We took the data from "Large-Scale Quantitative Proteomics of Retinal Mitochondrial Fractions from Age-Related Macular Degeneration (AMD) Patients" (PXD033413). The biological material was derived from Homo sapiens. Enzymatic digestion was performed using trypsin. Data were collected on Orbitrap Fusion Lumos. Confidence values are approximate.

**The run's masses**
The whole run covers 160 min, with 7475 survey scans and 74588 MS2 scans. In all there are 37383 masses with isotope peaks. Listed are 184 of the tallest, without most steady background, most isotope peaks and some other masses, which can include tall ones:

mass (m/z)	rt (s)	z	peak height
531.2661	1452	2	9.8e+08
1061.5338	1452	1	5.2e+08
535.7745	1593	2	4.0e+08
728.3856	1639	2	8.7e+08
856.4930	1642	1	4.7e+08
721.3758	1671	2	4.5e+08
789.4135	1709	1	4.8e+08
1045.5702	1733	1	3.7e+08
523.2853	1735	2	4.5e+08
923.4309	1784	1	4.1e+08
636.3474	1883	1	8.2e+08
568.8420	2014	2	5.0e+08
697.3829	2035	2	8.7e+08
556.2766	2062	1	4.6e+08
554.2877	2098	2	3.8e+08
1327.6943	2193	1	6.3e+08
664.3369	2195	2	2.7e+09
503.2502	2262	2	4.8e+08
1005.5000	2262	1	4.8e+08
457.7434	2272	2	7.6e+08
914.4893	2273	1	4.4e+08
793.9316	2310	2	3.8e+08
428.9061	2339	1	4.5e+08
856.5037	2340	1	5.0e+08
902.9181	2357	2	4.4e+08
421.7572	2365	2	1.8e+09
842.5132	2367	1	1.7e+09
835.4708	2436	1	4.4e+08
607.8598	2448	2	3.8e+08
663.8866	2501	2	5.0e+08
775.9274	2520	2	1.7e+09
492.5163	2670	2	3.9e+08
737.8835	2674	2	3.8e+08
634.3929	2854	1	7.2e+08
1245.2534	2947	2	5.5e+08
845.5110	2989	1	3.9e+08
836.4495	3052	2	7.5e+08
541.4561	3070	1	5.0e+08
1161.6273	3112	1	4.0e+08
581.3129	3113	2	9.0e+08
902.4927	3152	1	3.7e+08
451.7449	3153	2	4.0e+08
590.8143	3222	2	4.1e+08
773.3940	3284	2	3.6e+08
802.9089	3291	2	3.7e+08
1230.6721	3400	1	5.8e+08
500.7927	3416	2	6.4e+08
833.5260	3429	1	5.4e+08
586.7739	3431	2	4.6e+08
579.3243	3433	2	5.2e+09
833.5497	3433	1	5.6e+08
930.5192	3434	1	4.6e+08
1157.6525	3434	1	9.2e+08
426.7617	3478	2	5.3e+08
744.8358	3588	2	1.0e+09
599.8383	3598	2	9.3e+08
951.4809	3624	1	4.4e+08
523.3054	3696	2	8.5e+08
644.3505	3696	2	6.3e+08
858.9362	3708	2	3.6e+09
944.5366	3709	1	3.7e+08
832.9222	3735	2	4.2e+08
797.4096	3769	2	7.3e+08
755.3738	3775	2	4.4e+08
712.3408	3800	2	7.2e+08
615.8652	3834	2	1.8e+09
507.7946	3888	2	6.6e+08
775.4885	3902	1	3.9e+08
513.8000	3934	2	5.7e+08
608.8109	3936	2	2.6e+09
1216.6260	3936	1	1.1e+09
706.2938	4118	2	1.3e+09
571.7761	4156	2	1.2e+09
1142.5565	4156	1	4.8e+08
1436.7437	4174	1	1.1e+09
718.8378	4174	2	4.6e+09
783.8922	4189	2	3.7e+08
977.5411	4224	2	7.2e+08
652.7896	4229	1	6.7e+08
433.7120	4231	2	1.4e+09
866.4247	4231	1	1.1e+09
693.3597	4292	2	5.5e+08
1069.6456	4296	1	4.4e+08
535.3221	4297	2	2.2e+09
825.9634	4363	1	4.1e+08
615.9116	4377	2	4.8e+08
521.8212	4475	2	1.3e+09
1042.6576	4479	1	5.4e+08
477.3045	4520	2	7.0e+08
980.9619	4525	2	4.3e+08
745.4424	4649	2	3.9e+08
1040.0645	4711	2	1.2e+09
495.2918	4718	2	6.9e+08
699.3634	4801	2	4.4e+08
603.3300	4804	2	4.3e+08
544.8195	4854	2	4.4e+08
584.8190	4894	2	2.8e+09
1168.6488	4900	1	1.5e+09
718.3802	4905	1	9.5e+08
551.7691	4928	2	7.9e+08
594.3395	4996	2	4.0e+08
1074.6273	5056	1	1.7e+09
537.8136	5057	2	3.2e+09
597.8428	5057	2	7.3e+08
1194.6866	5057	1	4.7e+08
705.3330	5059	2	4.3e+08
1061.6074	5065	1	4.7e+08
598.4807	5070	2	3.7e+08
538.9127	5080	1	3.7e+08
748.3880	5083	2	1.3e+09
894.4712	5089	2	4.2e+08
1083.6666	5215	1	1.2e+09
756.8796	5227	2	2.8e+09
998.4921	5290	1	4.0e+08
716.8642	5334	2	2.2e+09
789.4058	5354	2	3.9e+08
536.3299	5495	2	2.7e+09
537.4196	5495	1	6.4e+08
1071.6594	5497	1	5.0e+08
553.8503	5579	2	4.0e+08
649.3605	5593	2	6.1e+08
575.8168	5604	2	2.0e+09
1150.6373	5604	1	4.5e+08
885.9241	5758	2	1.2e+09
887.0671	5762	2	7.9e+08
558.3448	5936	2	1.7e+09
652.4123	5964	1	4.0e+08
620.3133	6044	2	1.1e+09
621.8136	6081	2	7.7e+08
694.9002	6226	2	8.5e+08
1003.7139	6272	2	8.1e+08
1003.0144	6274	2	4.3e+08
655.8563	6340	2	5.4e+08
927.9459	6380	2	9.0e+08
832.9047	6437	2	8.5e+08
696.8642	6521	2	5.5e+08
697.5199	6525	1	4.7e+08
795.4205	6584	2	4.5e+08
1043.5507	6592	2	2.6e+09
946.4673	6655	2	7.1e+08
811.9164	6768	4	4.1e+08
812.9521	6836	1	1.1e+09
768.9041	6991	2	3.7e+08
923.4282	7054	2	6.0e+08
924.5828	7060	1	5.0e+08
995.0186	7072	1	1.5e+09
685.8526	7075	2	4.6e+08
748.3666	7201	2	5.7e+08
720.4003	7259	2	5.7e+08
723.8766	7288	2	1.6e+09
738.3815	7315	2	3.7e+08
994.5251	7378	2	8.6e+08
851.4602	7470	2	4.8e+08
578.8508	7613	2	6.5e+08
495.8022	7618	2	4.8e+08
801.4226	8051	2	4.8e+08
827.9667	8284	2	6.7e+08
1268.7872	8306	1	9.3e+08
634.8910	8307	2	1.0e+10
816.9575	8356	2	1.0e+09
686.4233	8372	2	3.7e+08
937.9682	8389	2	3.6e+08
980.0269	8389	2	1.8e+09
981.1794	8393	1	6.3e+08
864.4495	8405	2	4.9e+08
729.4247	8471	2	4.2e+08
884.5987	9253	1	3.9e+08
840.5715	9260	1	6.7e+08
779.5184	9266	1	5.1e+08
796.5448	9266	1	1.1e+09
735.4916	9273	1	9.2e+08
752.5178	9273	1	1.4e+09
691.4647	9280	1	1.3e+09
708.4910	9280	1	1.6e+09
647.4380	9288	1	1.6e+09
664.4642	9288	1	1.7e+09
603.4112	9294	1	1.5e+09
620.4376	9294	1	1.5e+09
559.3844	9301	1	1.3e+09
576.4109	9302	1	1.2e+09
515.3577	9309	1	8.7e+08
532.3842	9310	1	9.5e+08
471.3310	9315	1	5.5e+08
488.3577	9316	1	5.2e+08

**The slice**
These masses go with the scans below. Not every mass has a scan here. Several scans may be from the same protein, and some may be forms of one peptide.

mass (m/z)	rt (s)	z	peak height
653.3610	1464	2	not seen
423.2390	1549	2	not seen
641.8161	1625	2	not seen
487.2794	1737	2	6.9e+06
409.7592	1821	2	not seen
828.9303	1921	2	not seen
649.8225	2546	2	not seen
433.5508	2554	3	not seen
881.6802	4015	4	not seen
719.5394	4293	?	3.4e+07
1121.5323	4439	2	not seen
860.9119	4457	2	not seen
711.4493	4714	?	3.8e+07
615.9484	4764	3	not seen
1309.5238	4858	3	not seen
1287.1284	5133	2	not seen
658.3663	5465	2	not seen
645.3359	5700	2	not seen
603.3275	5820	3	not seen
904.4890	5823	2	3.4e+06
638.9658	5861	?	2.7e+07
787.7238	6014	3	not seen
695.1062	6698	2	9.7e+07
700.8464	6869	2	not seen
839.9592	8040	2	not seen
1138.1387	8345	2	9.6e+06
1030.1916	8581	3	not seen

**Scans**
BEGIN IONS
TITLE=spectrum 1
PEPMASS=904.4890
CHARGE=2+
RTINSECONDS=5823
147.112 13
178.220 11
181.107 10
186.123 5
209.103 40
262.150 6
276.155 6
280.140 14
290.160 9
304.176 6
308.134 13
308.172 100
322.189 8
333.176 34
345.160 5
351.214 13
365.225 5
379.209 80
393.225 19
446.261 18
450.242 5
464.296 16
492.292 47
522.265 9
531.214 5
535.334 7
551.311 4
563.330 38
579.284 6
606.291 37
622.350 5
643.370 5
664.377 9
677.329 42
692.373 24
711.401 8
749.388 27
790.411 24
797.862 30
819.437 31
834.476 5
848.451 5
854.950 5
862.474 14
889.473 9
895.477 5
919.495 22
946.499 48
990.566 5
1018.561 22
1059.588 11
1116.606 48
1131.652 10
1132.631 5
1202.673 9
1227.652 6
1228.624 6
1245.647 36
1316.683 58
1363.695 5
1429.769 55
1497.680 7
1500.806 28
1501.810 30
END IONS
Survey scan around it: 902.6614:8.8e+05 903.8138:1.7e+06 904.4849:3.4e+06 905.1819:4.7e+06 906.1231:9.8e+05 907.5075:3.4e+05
Proposed sequence: VAHALAEGLGVIAC(cam)IGEK (prob. 99%)
Fragment ions: [(147.112, "y1"), (181.107, "int(AH-CO)"), (209.103, "int(AH)"), (276.155, "y2"), (280.140, "int(AHA)"), (290.160, "b3-H2O"), (308.172, "b3"), (322.189, "int(HAL)"), (333.176, "y3"), (345.160, "int(IAC(cam))"), (351.214, "a4"), (379.209, "b4"), (393.225, "int(AHAL)"), (446.261, "y4"), (464.296, "a5"), (492.292, "b5"), (535.334, "a6"), (563.330, "b6"), (606.291, "y5"), (664.377, "a7"), (677.329, "y6"), (692.373, "b7"), (749.388, "b8"), (790.411, "y7"), (819.437, "y16++"), (854.950, "y17++"), (862.474, "b9"), (889.473, "y8"), (895.477, "prec-H2O++"), (919.495, "b10"), (946.499, "y9"), (990.566, "a11"), (1018.561, "b11"), (1059.588, "y10"), (1116.606, "y11"), (1131.652, "b12"), (1228.624, "y12-NH3"), (1245.647, "y12"), (1316.683, "y13"), (1429.769, "y14"), (1500.806, "y15"), (1501.810, "y15 iso1")]

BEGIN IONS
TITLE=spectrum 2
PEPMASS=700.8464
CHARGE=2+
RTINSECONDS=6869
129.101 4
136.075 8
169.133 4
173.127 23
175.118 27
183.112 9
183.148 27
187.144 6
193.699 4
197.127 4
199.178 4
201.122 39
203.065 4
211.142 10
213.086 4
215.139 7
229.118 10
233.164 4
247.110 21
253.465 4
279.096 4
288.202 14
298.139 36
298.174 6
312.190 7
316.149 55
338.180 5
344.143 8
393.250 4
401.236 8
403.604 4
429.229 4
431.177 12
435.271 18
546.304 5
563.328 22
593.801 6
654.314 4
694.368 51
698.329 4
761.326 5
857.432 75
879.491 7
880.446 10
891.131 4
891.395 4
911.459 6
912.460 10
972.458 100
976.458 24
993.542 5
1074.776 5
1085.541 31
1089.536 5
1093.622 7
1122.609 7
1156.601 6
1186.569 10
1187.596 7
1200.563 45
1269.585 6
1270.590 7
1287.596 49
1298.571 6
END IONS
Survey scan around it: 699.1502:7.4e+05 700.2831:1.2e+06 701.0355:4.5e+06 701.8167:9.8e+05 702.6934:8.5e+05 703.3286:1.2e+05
Proposed sequence: LSDLDYMQFIR (prob. 99%)
Fragment ions: [(136.075, "Imm-Y"), (173.127, "a2"), (175.118, "y1"), (183.112, "b2-H2O"), (201.122, "b2"), (203.065, "int(SD)"), (229.118, "int(DL)"), (279.096, "int(DY)"), (288.202, "y2"), (298.139, "b3-H2O"), (316.149, "b3"), (344.143, "int(DLD)"), (401.236, "a4"), (429.229, "b4"), (431.177, "int(SDLD)"), (435.271, "y3"), (546.304, "y4-NH3"), (563.328, "y4"), (694.368, "y5"), (857.432, "y6"), (972.458, "y7"), (1085.541, "y8"), (1200.563, "y9"), (1269.585, "y10-H2O"), (1270.590, "y10-H2O iso1"), (1287.596, "y10")]

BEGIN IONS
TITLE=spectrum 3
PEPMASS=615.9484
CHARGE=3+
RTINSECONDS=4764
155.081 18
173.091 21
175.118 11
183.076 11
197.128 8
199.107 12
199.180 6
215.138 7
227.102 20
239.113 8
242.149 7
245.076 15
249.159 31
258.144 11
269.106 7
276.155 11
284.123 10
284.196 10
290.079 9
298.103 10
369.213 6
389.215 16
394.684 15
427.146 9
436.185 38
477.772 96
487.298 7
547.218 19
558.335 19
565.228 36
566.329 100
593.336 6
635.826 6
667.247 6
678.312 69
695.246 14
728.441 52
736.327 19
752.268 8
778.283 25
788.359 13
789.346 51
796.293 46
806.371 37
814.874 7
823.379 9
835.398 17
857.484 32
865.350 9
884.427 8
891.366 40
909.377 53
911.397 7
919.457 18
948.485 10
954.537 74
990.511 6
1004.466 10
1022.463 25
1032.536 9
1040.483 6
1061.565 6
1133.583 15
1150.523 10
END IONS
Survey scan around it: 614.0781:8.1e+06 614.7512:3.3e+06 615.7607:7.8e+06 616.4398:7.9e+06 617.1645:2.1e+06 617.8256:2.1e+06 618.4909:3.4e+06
Proposed sequence: EADEMHTLLQLEC(cam)EK (prob. 99%)
Fragment ions: [(173.091, "a2"), (183.076, "b2-H2O"), (197.128, "int(TL-H2O)"), (215.138, "int(TL)"), (239.113, "int(HT)"), (242.149, "int(LQ)"), (245.076, "int(DE)"), (258.144, "y2-H2O"), (269.106, "int(MH)"), (276.155, "y2"), (290.079, "int(EC(cam))"), (298.103, "b3-H2O"), (394.684, "y6-H2O++"), (427.146, "b4-H2O"), (436.185, "y3"), (547.218, "y4-H2O"), (565.228, "y4"), (635.826, "y10++"), (678.312, "y5"), (695.246, "b6-H2O"), (788.359, "y6-H2O"), (789.346, "y6-NH3"), (796.293, "b7-H2O"), (806.371, "y6"), (814.874, "y13-NH3++"), (823.379, "y13++"), (909.377, "b8-H2O"), (919.457, "y7"), (1022.463, "b9-H2O"), (1032.536, "y8"), (1133.583, "y9"), (1150.523, "b10-H2O")]
Probably mixed in: LYPEGLAQLAR (2+, m/z 615.84): y1 175.118, y4 487.298, y5 558.335, y7 728.441, y8 857.484, y9 954.537

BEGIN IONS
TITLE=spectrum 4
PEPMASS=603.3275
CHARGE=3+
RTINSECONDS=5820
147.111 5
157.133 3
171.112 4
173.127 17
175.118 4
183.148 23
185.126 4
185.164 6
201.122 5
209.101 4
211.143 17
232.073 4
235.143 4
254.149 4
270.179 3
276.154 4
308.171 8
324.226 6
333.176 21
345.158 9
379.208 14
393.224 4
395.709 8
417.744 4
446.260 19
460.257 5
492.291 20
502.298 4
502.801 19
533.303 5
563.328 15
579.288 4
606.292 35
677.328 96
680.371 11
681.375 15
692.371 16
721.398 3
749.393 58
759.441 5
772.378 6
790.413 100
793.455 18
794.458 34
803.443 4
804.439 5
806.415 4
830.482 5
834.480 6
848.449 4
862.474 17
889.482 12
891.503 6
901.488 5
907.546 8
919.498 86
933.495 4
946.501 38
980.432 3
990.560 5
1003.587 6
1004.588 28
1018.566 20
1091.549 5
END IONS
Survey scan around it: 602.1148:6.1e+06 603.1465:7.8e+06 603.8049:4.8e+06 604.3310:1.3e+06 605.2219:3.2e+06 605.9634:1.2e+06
Same neutral mass as scan 1, in a different charge state and at about the same time. Recurring here: that scan's y2, y3, y4, y5, y6, y7, y8 and y9.
Proposed sequence: VAHALAEGLGVIAC(cam)IGEK (prob. 99%)
Fragment ions: [(147.111, "y1"), (157.133, "int(AL-CO)"), (171.112, "b2"), (185.126, "int(AL)"), (209.101, "int(AH)"), (232.073, "int(AC(cam))"), (270.179, "int(LGV)"), (276.154, "y2"), (308.171, "b3"), (333.176, "y3"), (345.158, "int(IAC(cam))"), (379.208, "b4"), (393.224, "int(AHAL)"), (395.709, "y7++"), (446.260, "y4"), (460.257, "b10++"), (492.291, "b5"), (563.328, "b6"), (606.292, "y5"), (677.328, "y6"), (692.371, "b7"), (721.398, "a8"), (749.393, "b8"), (790.413, "y7"), (834.480, "a9"), (862.474, "b9"), (889.482, "y8"), (891.503, "a10"), (901.488, "b10-H2O"), (919.498, "b10"), (946.501, "y9"), (1018.566, "b11")]

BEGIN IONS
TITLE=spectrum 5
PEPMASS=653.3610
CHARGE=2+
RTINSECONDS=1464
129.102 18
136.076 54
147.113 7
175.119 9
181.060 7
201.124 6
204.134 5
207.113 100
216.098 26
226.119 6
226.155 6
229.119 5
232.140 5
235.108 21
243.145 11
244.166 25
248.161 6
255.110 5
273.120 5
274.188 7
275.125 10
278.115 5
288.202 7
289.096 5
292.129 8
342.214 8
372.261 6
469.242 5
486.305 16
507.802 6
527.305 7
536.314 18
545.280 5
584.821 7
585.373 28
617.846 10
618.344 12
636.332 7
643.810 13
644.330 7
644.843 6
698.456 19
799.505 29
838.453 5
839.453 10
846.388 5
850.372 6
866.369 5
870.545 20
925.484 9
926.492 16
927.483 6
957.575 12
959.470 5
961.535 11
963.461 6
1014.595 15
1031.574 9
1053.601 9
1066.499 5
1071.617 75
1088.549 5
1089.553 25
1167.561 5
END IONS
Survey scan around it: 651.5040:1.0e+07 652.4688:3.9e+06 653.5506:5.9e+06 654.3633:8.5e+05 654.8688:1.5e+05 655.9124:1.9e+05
Proposed sequence: AYGGSATIVNKPK (prob. 99%)
Fragment ions: [(129.102, "y1-H2O"), (136.076, "Imm-Y"), (147.113, "y1"), (207.113, "a2"), (216.098, "int(GSA)"), (226.155, "y2-H2O"), (235.108, "b2"), (243.145, "int(NK)"), (244.166, "y2"), (273.120, "int(GGSA)"), (278.115, "int(YGG)"), (292.129, "b3"), (342.214, "int(VNK)"), (372.261, "y3"), (486.305, "y4"), (507.802, "y10++"), (527.305, "y11-H2O++"), (536.314, "y11++"), (585.373, "y5"), (617.846, "y12++"), (618.344, "y12++ iso1"), (644.843, "prec-NH3++"), (698.456, "y6"), (799.505, "y7"), (870.545, "y8"), (957.575, "y9"), (1014.595, "y10"), (1053.601, "y11-H2O"), (1071.617, "y11")]

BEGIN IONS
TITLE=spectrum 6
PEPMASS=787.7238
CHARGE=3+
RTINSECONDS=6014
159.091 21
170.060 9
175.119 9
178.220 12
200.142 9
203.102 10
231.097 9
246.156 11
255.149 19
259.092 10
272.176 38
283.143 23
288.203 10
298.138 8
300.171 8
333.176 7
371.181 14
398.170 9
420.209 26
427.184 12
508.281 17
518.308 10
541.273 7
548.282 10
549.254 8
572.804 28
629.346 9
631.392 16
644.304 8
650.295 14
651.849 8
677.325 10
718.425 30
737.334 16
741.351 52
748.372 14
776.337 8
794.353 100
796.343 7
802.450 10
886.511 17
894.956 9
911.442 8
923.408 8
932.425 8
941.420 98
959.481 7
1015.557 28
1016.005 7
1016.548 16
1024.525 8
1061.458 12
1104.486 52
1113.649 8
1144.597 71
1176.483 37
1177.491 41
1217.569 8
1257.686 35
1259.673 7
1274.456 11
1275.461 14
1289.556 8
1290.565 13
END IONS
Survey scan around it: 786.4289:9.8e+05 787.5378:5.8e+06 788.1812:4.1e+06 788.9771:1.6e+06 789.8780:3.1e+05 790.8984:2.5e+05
Proposed sequence: GPLLHISPAEELYFGSTESGEK (prob. 99%)
Fragment ions: [(203.102, "int(TE-CO)"), (231.097, "int(TE)"), (259.092, "int(EE)"), (298.138, "int(PAE)"), (333.176, "y3"), (420.209, "y4"), (427.184, "int(PAEE)"), (508.281, "b10++"), (518.308, "b5"), (549.254, "y5"), (572.804, "b11++"), (629.346, "b12++"), (631.392, "b6"), (650.295, "y6"), (718.425, "b7"), (737.334, "y7"), (776.337, "y8-H2O"), (794.353, "y8"), (886.511, "b9"), (923.408, "y9-H2O"), (941.420, "y9"), (1015.557, "b10"), (1104.486, "y10"), (1144.597, "b11"), (1217.569, "y11"), (1257.686, "b12")]

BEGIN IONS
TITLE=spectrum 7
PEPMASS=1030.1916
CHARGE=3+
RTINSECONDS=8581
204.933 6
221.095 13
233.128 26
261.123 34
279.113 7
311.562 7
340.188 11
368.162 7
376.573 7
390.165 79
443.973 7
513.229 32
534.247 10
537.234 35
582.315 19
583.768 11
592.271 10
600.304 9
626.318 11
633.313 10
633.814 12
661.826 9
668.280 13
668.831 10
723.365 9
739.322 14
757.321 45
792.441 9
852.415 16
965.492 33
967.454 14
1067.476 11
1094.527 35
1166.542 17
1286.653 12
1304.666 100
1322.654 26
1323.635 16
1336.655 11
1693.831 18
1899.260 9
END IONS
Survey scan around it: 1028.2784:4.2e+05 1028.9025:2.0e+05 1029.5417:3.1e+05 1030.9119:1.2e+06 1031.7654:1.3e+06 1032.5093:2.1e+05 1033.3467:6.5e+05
Proposed sequence: IPQC(cam)PLENDVVALLGFPYASSGENTGIVK (prob. 60%)
Fragment ions: [(661.826, "y13++"), (1067.476, "b9"), (1166.542, "b10"), (1286.653, "y25-H2O++"), (1322.654, "y13"), (1336.655, "b12")]

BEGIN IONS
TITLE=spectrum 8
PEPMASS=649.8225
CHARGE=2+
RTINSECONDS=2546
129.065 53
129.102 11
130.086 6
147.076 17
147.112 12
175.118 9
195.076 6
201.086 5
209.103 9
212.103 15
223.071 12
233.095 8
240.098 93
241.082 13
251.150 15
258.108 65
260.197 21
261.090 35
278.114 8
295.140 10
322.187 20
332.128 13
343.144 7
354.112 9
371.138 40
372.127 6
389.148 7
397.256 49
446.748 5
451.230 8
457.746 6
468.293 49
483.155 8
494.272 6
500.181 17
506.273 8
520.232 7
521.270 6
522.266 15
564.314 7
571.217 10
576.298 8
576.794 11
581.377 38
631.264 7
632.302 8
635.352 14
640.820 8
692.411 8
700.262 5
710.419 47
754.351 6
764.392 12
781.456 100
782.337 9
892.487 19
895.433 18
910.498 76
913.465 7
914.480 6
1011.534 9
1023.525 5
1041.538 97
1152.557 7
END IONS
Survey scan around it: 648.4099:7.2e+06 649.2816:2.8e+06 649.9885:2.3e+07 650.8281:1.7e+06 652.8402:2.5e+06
Proposed sequence: EQMEAEIAHLK (prob. 99%)
Fragment ions: [(129.102, "y1-H2O"), (130.086, "y1-NH3"), (147.112, "y1"), (201.086, "int(EA)"), (209.103, "int(AH)"), (233.095, "int(ME-CO)"), (240.098, "b2-H2O"), (241.082, "b2-NH3"), (251.150, "int(HL)"), (258.108, "b2"), (260.197, "y2"), (261.090, "int(ME)"), (322.187, "int(IAH)"), (332.128, "int(MEA)"), (371.138, "b3-H2O"), (389.148, "b3"), (397.256, "y3"), (446.748, "y8-H2O++"), (451.230, "int(EIAH)"), (468.293, "y4"), (500.181, "b4-H2O"), (520.232, "b9++"), (521.270, "y9++"), (571.217, "b5-H2O"), (576.298, "y10-H2O++"), (576.794, "y10-NH3++"), (581.377, "y5"), (640.820, "prec-H2O++"), (692.411, "y6-H2O"), (700.262, "b6-H2O"), (710.419, "y6"), (781.456, "y7"), (892.487, "y8-H2O"), (910.498, "y8"), (1023.525, "y9-H2O"), (1041.538, "y9")]

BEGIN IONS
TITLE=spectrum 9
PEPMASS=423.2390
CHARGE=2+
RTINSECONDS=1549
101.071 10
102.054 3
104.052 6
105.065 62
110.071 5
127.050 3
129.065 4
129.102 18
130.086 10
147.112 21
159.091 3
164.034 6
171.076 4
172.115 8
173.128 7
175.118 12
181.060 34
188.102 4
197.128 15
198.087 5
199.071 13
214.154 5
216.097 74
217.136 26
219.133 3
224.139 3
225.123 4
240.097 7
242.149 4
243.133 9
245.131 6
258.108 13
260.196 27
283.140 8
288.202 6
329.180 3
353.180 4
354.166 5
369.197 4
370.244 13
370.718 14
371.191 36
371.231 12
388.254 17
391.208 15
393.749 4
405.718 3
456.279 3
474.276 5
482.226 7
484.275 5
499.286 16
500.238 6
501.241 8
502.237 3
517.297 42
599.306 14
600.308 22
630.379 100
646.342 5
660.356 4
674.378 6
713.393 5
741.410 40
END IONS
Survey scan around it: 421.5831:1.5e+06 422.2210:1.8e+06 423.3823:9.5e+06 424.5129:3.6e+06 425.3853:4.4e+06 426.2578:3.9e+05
Proposed sequence: SQIEQLK (prob. 99%)
Fragment ions: [(101.071, "Imm-Q"), (102.054, "Imm-E"), (129.102, "y1-H2O"), (130.086, "y1-NH3"), (147.112, "y1"), (188.102, "a2"), (198.087, "b2-H2O"), (199.071, "b2-NH3"), (214.154, "int(QI-CO)"), (216.097, "b2"), (225.123, "int(IE-H2O)"), (240.097, "int(EQ-H2O)"), (242.149, "int(QI)"), (243.133, "int(IE)"), (258.108, "int(EQ)"), (260.196, "y2"), (329.180, "b3"), (353.180, "int(QIE-H2O)"), (370.244, "y3-H2O"), (370.718, "y6-H2O++"), (371.191, "int(QIE)"), (371.231, "y3-NH3"), (388.254, "y3"), (484.275, "int(IEQL)"), (499.286, "y4-H2O"), (517.297, "y4"), (630.379, "y5"), (741.410, "y6-NH3")]

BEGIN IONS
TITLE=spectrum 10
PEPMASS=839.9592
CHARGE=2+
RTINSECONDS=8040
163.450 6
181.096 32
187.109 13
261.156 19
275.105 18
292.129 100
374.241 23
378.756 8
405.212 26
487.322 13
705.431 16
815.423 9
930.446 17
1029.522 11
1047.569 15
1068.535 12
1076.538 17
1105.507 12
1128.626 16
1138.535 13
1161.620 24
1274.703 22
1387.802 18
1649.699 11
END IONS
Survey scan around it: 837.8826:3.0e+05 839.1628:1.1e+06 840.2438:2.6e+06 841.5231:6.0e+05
Proposed sequence: YQILNNEVFAILNK (prob. 99%)
Fragment ions: [(261.156, "y2"), (275.105, "b2-NH3"), (292.129, "b2"), (374.241, "y3"), (405.212, "b3"), (487.322, "y4"), (705.431, "y6"), (1047.569, "y9"), (1161.620, "y10"), (1274.703, "y11"), (1387.802, "y12")]

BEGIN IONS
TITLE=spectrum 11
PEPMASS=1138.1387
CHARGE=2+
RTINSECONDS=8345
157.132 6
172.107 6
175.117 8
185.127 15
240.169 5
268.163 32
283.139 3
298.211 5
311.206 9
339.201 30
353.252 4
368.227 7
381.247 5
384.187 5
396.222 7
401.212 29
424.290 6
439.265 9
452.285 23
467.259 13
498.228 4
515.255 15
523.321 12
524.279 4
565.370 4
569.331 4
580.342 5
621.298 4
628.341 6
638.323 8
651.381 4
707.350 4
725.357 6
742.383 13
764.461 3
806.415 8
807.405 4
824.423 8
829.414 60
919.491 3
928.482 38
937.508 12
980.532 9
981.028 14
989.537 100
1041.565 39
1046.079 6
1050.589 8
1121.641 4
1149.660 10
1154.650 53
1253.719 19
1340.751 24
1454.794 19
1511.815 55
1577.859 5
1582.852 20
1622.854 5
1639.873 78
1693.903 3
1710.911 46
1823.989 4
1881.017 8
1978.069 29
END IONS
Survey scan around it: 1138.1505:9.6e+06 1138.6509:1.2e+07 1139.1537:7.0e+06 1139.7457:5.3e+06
Proposed sequence: IAIPGLAGAGNSVLLVSNLNPER (prob. 99%)
Fragment ions: [(157.132, "a2"), (175.117, "y1"), (185.127, "b2"), (268.163, "int(IPG)"), (298.211, "b3"), (339.201, "int(AIPG)"), (381.247, "int(IPGL)"), (384.187, "y3-NH3"), (396.222, "int(PGLAG)"), (401.212, "y3"), (424.290, "a5"), (452.285, "b5"), (467.259, "int(PGLAGA)"), (498.228, "y4-NH3"), (515.255, "y4"), (565.370, "b6"), (628.341, "y5"), (725.357, "y6-NH3"), (742.383, "y6"), (764.461, "b9"), (829.414, "y7"), (928.482, "y8"), (980.532, "y20-H2O++"), (981.028, "y20-NH3++"), (989.537, "y20++"), (1041.565, "y9"), (1046.079, "y21++"), (1154.650, "y10"), (1253.719, "y11"), (1340.751, "y12"), (1454.794, "y13"), (1511.815, "y14"), (1582.852, "y15"), (1622.854, "y16-NH3"), (1639.873, "y16"), (1710.911, "y17"), (1823.989, "y18"), (1881.017, "y19"), (1978.069, "y20")]

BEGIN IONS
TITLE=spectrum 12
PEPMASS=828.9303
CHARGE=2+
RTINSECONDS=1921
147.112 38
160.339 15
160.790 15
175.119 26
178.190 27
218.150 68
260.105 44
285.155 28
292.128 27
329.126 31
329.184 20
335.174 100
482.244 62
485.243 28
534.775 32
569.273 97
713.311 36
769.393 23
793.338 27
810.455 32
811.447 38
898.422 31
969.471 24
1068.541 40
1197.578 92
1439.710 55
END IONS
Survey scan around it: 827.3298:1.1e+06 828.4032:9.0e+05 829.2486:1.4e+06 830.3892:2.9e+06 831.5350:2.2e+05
Proposed sequence: ERQQQVEAVELEAK (prob. 99%)
Fragment ions: [(147.112, "y1"), (218.150, "y2"), (329.184, "y3-H2O"), (485.243, "b8++"), (534.775, "b9++"), (769.393, "b6"), (969.471, "b8"), (1068.541, "b9"), (1197.578, "b10"), (1439.710, "b12")]

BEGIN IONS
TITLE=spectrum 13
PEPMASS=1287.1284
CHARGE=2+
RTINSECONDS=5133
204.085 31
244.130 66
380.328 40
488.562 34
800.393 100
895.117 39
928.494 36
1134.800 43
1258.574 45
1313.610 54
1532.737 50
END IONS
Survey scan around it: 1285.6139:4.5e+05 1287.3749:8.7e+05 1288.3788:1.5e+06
Proposed sequence: KLGYDTGPSDTQGVLGPSPPQSFPQ (prob. 60%)
Fragment ions: [(244.130, "y2"), (800.393, "y7"), (1532.737, "b15")]

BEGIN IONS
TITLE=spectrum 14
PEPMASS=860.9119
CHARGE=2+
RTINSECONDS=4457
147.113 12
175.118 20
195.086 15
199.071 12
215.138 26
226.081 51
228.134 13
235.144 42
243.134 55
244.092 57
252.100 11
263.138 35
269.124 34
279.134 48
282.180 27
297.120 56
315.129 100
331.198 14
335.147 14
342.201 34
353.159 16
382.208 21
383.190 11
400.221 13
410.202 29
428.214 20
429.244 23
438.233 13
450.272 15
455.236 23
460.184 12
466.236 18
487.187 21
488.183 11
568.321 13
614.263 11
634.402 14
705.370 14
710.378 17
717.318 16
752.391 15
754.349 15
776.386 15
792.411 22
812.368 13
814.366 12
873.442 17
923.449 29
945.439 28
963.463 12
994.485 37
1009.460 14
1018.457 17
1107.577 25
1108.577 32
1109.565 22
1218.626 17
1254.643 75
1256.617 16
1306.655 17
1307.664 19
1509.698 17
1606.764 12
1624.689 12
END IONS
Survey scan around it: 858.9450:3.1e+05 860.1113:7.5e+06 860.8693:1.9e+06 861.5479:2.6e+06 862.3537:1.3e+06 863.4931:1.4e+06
Proposed sequence: DGNQAQLAMSHLNGHK (prob. 90%)
Fragment ions: [(147.113, "y1"), (455.236, "y4"), (568.321, "y5"), (614.263, "b6"), (705.370, "y6"), (792.411, "y7"), (923.449, "y8"), (994.485, "y9"), (1107.577, "y10"), (1108.577, "y10 iso1"), (1306.655, "y12"), (1307.664, "y12 iso1")]

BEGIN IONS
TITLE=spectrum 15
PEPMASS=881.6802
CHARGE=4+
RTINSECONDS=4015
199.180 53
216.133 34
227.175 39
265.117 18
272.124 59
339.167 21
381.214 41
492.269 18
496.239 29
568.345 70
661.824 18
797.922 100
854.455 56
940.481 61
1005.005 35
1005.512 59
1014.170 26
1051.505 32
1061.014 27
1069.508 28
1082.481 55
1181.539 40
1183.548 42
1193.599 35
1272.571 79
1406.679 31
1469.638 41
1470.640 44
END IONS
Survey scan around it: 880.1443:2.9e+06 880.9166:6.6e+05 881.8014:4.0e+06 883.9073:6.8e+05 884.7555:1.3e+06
Proposed sequence: unknown

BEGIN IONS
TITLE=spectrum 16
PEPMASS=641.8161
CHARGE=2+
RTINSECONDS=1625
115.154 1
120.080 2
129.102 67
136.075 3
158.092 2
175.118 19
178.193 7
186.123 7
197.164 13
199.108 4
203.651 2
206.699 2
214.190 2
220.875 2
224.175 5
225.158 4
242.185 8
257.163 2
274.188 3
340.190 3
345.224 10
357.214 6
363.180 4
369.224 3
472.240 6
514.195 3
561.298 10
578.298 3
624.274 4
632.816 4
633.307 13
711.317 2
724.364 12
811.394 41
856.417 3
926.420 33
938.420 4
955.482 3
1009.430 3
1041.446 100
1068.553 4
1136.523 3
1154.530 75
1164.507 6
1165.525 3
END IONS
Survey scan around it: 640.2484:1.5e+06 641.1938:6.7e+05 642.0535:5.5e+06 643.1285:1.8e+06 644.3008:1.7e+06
Proposed sequence: KLDDSYSEAVR (prob. 99%)
Fragment ions: [(136.075, "Imm-Y"), (158.092, "y1-NH3"), (175.118, "y1"), (214.190, "a2"), (224.175, "b2-H2O"), (225.158, "b2-NH3"), (242.185, "b2"), (257.163, "y2-NH3"), (274.188, "y2"), (340.190, "b3-NH3"), (345.224, "y3"), (357.214, "b3"), (472.240, "b4"), (561.298, "y5"), (632.816, "prec-H2O++"), (633.307, "prec-NH3++"), (724.364, "y6"), (811.394, "y7"), (926.420, "y8"), (938.420, "b8"), (1041.446, "y9"), (1136.523, "y10-H2O"), (1154.530, "y10")]

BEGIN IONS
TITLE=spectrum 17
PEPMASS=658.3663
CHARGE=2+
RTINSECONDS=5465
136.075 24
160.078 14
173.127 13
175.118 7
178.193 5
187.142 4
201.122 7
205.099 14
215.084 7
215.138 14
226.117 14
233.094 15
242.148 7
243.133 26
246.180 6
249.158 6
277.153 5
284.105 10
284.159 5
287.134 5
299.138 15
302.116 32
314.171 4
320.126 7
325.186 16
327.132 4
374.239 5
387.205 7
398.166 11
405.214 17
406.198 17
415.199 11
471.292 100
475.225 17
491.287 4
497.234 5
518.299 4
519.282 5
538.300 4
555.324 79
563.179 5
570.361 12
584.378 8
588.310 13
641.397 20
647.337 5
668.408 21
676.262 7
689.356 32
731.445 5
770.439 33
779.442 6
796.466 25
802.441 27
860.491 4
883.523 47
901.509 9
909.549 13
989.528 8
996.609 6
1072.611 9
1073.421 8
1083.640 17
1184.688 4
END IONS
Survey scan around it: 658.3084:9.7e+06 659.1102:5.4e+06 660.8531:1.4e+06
Proposed sequence: MTSILEAVPQVK (prob. 99%)
Fragment ions: [(205.099, "a2"), (215.084, "b2-H2O"), (233.094, "b2"), (246.180, "y2"), (302.116, "b3-H2O"), (314.171, "int(LEA)"), (320.126, "b3"), (325.186, "int(VPQ)"), (374.239, "y3"), (415.199, "b4-H2O"), (471.292, "y4"), (570.361, "y5"), (641.397, "y6"), (770.439, "y7"), (883.523, "y8"), (996.609, "y9"), (1083.640, "y10"), (1184.688, "y11")]
Probably mixed in: LEYLQIPPVSR (2+, m/z 657.87): y1 175.118, b2 243.133, b3 406.198, b4 519.282, y5 555.324, b5 647.337, y6 668.408, y7 796.466, y8 909.549, y9 1072.611

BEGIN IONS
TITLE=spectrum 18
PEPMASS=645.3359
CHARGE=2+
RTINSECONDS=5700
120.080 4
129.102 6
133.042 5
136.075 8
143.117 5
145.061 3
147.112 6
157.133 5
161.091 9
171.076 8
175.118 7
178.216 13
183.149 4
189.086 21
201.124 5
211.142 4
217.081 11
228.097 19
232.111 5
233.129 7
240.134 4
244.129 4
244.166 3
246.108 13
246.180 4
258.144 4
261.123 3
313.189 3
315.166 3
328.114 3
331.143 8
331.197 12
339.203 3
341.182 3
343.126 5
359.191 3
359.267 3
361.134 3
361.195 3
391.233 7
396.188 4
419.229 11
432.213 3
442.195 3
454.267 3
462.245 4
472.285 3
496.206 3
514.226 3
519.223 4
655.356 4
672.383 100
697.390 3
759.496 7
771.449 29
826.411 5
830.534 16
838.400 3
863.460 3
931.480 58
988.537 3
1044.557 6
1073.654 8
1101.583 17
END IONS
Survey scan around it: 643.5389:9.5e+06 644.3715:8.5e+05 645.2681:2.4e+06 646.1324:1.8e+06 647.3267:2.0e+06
Proposed sequence: TSGLC(cam)VPLTWR (prob. 99%)
Fragment ions: [(133.042, "Imm-C(cam)"), (145.061, "int(SG)"), (161.091, "a2"), (171.076, "b2-H2O"), (175.118, "y1"), (183.149, "int(PL-CO)"), (189.086, "b2"), (211.142, "int(PL)"), (228.097, "b3-H2O"), (240.134, "int(SGL-H2O)"), (246.108, "b3"), (258.144, "int(SGL)"), (331.143, "int(GLC(cam))"), (331.197, "a4"), (341.182, "b4-H2O"), (359.191, "b4"), (361.195, "y2"), (462.245, "y3"), (519.223, "b5"), (655.356, "y5-NH3"), (672.383, "y5"), (771.449, "y6"), (931.480, "y7"), (1044.557, "y8"), (1101.583, "y9")]

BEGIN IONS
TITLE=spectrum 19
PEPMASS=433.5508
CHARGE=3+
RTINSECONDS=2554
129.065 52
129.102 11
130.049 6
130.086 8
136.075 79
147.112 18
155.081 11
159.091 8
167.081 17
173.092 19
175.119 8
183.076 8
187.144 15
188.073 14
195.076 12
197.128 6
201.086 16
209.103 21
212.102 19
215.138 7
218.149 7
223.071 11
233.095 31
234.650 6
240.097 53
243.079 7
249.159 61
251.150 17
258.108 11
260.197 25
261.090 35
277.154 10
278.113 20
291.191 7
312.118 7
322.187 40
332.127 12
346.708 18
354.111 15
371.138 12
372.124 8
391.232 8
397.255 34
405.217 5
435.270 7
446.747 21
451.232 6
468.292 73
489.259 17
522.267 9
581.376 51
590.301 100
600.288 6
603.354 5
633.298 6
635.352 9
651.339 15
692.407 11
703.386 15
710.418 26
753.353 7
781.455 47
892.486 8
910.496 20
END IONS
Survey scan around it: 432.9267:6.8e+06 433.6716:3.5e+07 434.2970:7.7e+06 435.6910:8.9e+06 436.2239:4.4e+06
The same neutral mass as scan 8, in a different charge state and at about the same time. Shared peaks include that scan's y1, y2, y3, y4, y5, y6, y7 and y8.
Proposed sequence: EQMEAEIAHLK (prob. 99%)
Fragment ions: [(129.102, "y1-H2O"), (130.086, "y1-NH3"), (147.112, "y1"), (234.650, "y4++"), (240.097, "b2-H2O"), (258.108, "b2"), (260.197, "y2"), (291.191, "y5++"), (322.187, "int(IAH)"), (332.127, "int(MEA)"), (346.708, "y6-H2O++"), (371.138, "b3-H2O"), (372.124, "b3-NH3"), (391.232, "y7++"), (397.255, "y3"), (435.270, "int(IAHL)"), (446.747, "y8-H2O++"), (451.232, "int(EIAH)"), (468.292, "y4"), (581.376, "y5"), (692.407, "y6-H2O"), (710.418, "y6"), (781.455, "y7"), (892.486, "y8-H2O"), (910.496, "y8")]

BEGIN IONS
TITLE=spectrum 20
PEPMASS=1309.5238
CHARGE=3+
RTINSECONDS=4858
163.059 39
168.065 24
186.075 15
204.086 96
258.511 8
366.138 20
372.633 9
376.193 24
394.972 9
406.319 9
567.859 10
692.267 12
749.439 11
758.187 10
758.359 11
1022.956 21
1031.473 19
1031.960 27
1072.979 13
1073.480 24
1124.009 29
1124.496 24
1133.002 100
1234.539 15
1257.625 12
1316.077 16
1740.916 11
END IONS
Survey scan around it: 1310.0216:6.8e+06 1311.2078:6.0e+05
Proposed sequence: none found

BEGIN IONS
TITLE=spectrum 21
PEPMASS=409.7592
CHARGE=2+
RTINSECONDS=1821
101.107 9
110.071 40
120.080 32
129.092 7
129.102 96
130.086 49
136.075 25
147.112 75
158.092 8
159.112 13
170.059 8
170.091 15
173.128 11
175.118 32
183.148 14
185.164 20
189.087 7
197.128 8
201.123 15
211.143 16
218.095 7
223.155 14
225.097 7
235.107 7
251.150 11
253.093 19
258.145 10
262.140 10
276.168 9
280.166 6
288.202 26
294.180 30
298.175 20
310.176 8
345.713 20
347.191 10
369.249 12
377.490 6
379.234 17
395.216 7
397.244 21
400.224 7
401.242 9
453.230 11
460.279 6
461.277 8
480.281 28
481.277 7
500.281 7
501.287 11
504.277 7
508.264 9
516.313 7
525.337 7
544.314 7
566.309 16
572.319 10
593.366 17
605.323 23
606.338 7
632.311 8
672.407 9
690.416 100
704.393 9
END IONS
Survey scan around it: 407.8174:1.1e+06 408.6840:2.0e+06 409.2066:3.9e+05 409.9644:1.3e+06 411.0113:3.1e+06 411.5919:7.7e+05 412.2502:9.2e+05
Proposed sequence: KPLSVFK (prob. 99%)
Fragment ions: [(101.107, "a1"), (120.080, "Imm-F"), (129.102, "y1-H2O"), (130.086, "y1-NH3"), (147.112, "y1"), (276.168, "y2-H2O"), (280.166, "int(PLS-H2O)"), (294.180, "y2"), (298.175, "int(PLS)"), (345.713, "y6++"), (397.244, "int(PLSV)"), (401.242, "prec-NH3++"), (480.281, "y4"), (525.337, "b5"), (544.314, "int(PLSVF)"), (593.366, "y5"), (672.407, "b6"), (690.416, "y6")]

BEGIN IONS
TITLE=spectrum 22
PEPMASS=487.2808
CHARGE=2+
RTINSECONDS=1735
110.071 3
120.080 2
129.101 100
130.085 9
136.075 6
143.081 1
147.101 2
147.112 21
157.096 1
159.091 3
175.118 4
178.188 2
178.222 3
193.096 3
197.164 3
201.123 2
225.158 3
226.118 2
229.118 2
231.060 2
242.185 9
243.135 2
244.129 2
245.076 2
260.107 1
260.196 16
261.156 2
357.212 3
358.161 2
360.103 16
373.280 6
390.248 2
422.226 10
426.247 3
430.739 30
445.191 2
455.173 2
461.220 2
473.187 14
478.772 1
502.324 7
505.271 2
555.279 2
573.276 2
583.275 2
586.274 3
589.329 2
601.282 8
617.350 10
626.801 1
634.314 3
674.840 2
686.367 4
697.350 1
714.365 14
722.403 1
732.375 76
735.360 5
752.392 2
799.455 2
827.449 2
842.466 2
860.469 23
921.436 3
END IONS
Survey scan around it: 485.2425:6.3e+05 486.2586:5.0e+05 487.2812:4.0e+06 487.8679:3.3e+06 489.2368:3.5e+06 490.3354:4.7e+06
Proposed sequence: LKDDEILK (prob. 99%)
Fragment ions: [(129.101, "y1-H2O"), (130.085, "y1-NH3"), (147.112, "y1"), (225.158, "b2-NH3"), (231.060, "int(DD)"), (242.185, "b2"), (243.135, "int(EI)"), (244.129, "int(KD)"), (245.076, "int(DE)"), (260.196, "y2"), (357.212, "b3"), (358.161, "int(DEI)"), (360.103, "int(DDE)"), (373.280, "y3"), (422.226, "y7-NH3++"), (430.739, "y7++"), (473.187, "int(DDEI)"), (478.772, "prec-NH3++"), (502.324, "y4"), (583.275, "b5-H2O"), (601.282, "b5"), (617.350, "y5"), (686.367, "a6"), (714.365, "b6"), (732.375, "y6"), (799.455, "a7"), (827.449, "b7"), (842.466, "y7-H2O"), (860.469, "y7")]

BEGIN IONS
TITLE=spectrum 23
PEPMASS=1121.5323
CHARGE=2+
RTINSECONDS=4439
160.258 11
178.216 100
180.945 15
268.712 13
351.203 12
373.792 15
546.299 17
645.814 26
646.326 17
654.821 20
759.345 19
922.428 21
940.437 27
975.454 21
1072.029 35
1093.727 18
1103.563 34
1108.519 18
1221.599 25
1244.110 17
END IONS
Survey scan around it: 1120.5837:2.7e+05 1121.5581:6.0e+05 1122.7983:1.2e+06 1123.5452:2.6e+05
Proposed sequence: HSASVGHTYPAISVVSTDDDLA (prob. 60%)
Fragment ions: [(645.814, "b13-H2O++"), (654.821, "b13++"), (759.345, "b8-H2O"), (922.428, "b9-H2O"), (940.437, "b9"), (1108.519, "b11"), (1221.599, "b12")]

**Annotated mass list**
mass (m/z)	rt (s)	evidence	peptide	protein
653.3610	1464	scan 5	AYGGSATIVNKPK	TMCC3
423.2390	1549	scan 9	SQIEQLK	KTN1
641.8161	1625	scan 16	KLDDSYSEAVR	KTN1
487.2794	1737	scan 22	LKDDEILK	SEL1L3
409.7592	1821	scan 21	KPLSVFK	MOSPD2
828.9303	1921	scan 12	ERQQQVEAVELEAK	KTN1
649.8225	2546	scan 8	EQMEAEIAHLK	KTN1
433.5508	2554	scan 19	EQMEAEIAHLK	KTN1
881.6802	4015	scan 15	unknown	-
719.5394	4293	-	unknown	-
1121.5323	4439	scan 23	HSASVGHTYPAISVVSTDDDLA (uncertain)	VLDLR, if the peptide is right
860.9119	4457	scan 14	DGNQAQLAMSHLNGHK	PTBP1
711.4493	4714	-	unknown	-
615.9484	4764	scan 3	EADEMHTLLQLEC(cam)EK	KTN1
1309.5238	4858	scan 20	unknown	-
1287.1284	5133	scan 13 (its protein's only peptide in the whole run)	KLGYDTGPSDTQGVLGPSPPQSFPQ (uncertain)	B9D1, if the peptide is right (rests on one peptide)
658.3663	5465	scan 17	MTSILEAVPQVK	GMPR
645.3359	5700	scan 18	TSGLC(cam)VPLTWR	CD320
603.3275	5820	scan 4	VAHALAEGLGVIAC(cam)IGEK	TPI1
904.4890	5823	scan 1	VAHALAEGLGVIAC(cam)IGEK	TPI1
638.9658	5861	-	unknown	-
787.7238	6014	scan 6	GPLLHISPAEELYFGSTESGEK	MOSPD2
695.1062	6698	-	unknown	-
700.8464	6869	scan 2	LSDLDYMQFIR	MRPS9
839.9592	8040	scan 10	YQILNNEVFAILNK	CYFIP2
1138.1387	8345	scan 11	IAIPGLAGAGNSVLLVSNLNPER	PTBP1
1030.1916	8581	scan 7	IPQC(cam)PLENDVVALLGFPYASSGENTGIVK (uncertain)	SEL1L3, if the peptide is right

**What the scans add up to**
- Scans 3, 8, 9, 12, 16 and 19: 5 peptides of Kinectin (KTN1, Q86UP2). These scans cover residues 413-423, 975-981, 1060-1073, 1124-1138 and 1240-1250 of its 1357 residues.
- Scans 6 and 21: 2 peptides of Motile sperm domain-containing protein 2 (MOSPD2, Q8NHP6). These scans cover residues 318-346 of its 518 residues.
- Scans 11 and 14: 2 peptides of Polypyrimidine tract-binding protein 1 (PTBP1, P26599). These scans cover residues 352-374 and 409-424 of its 557 residues.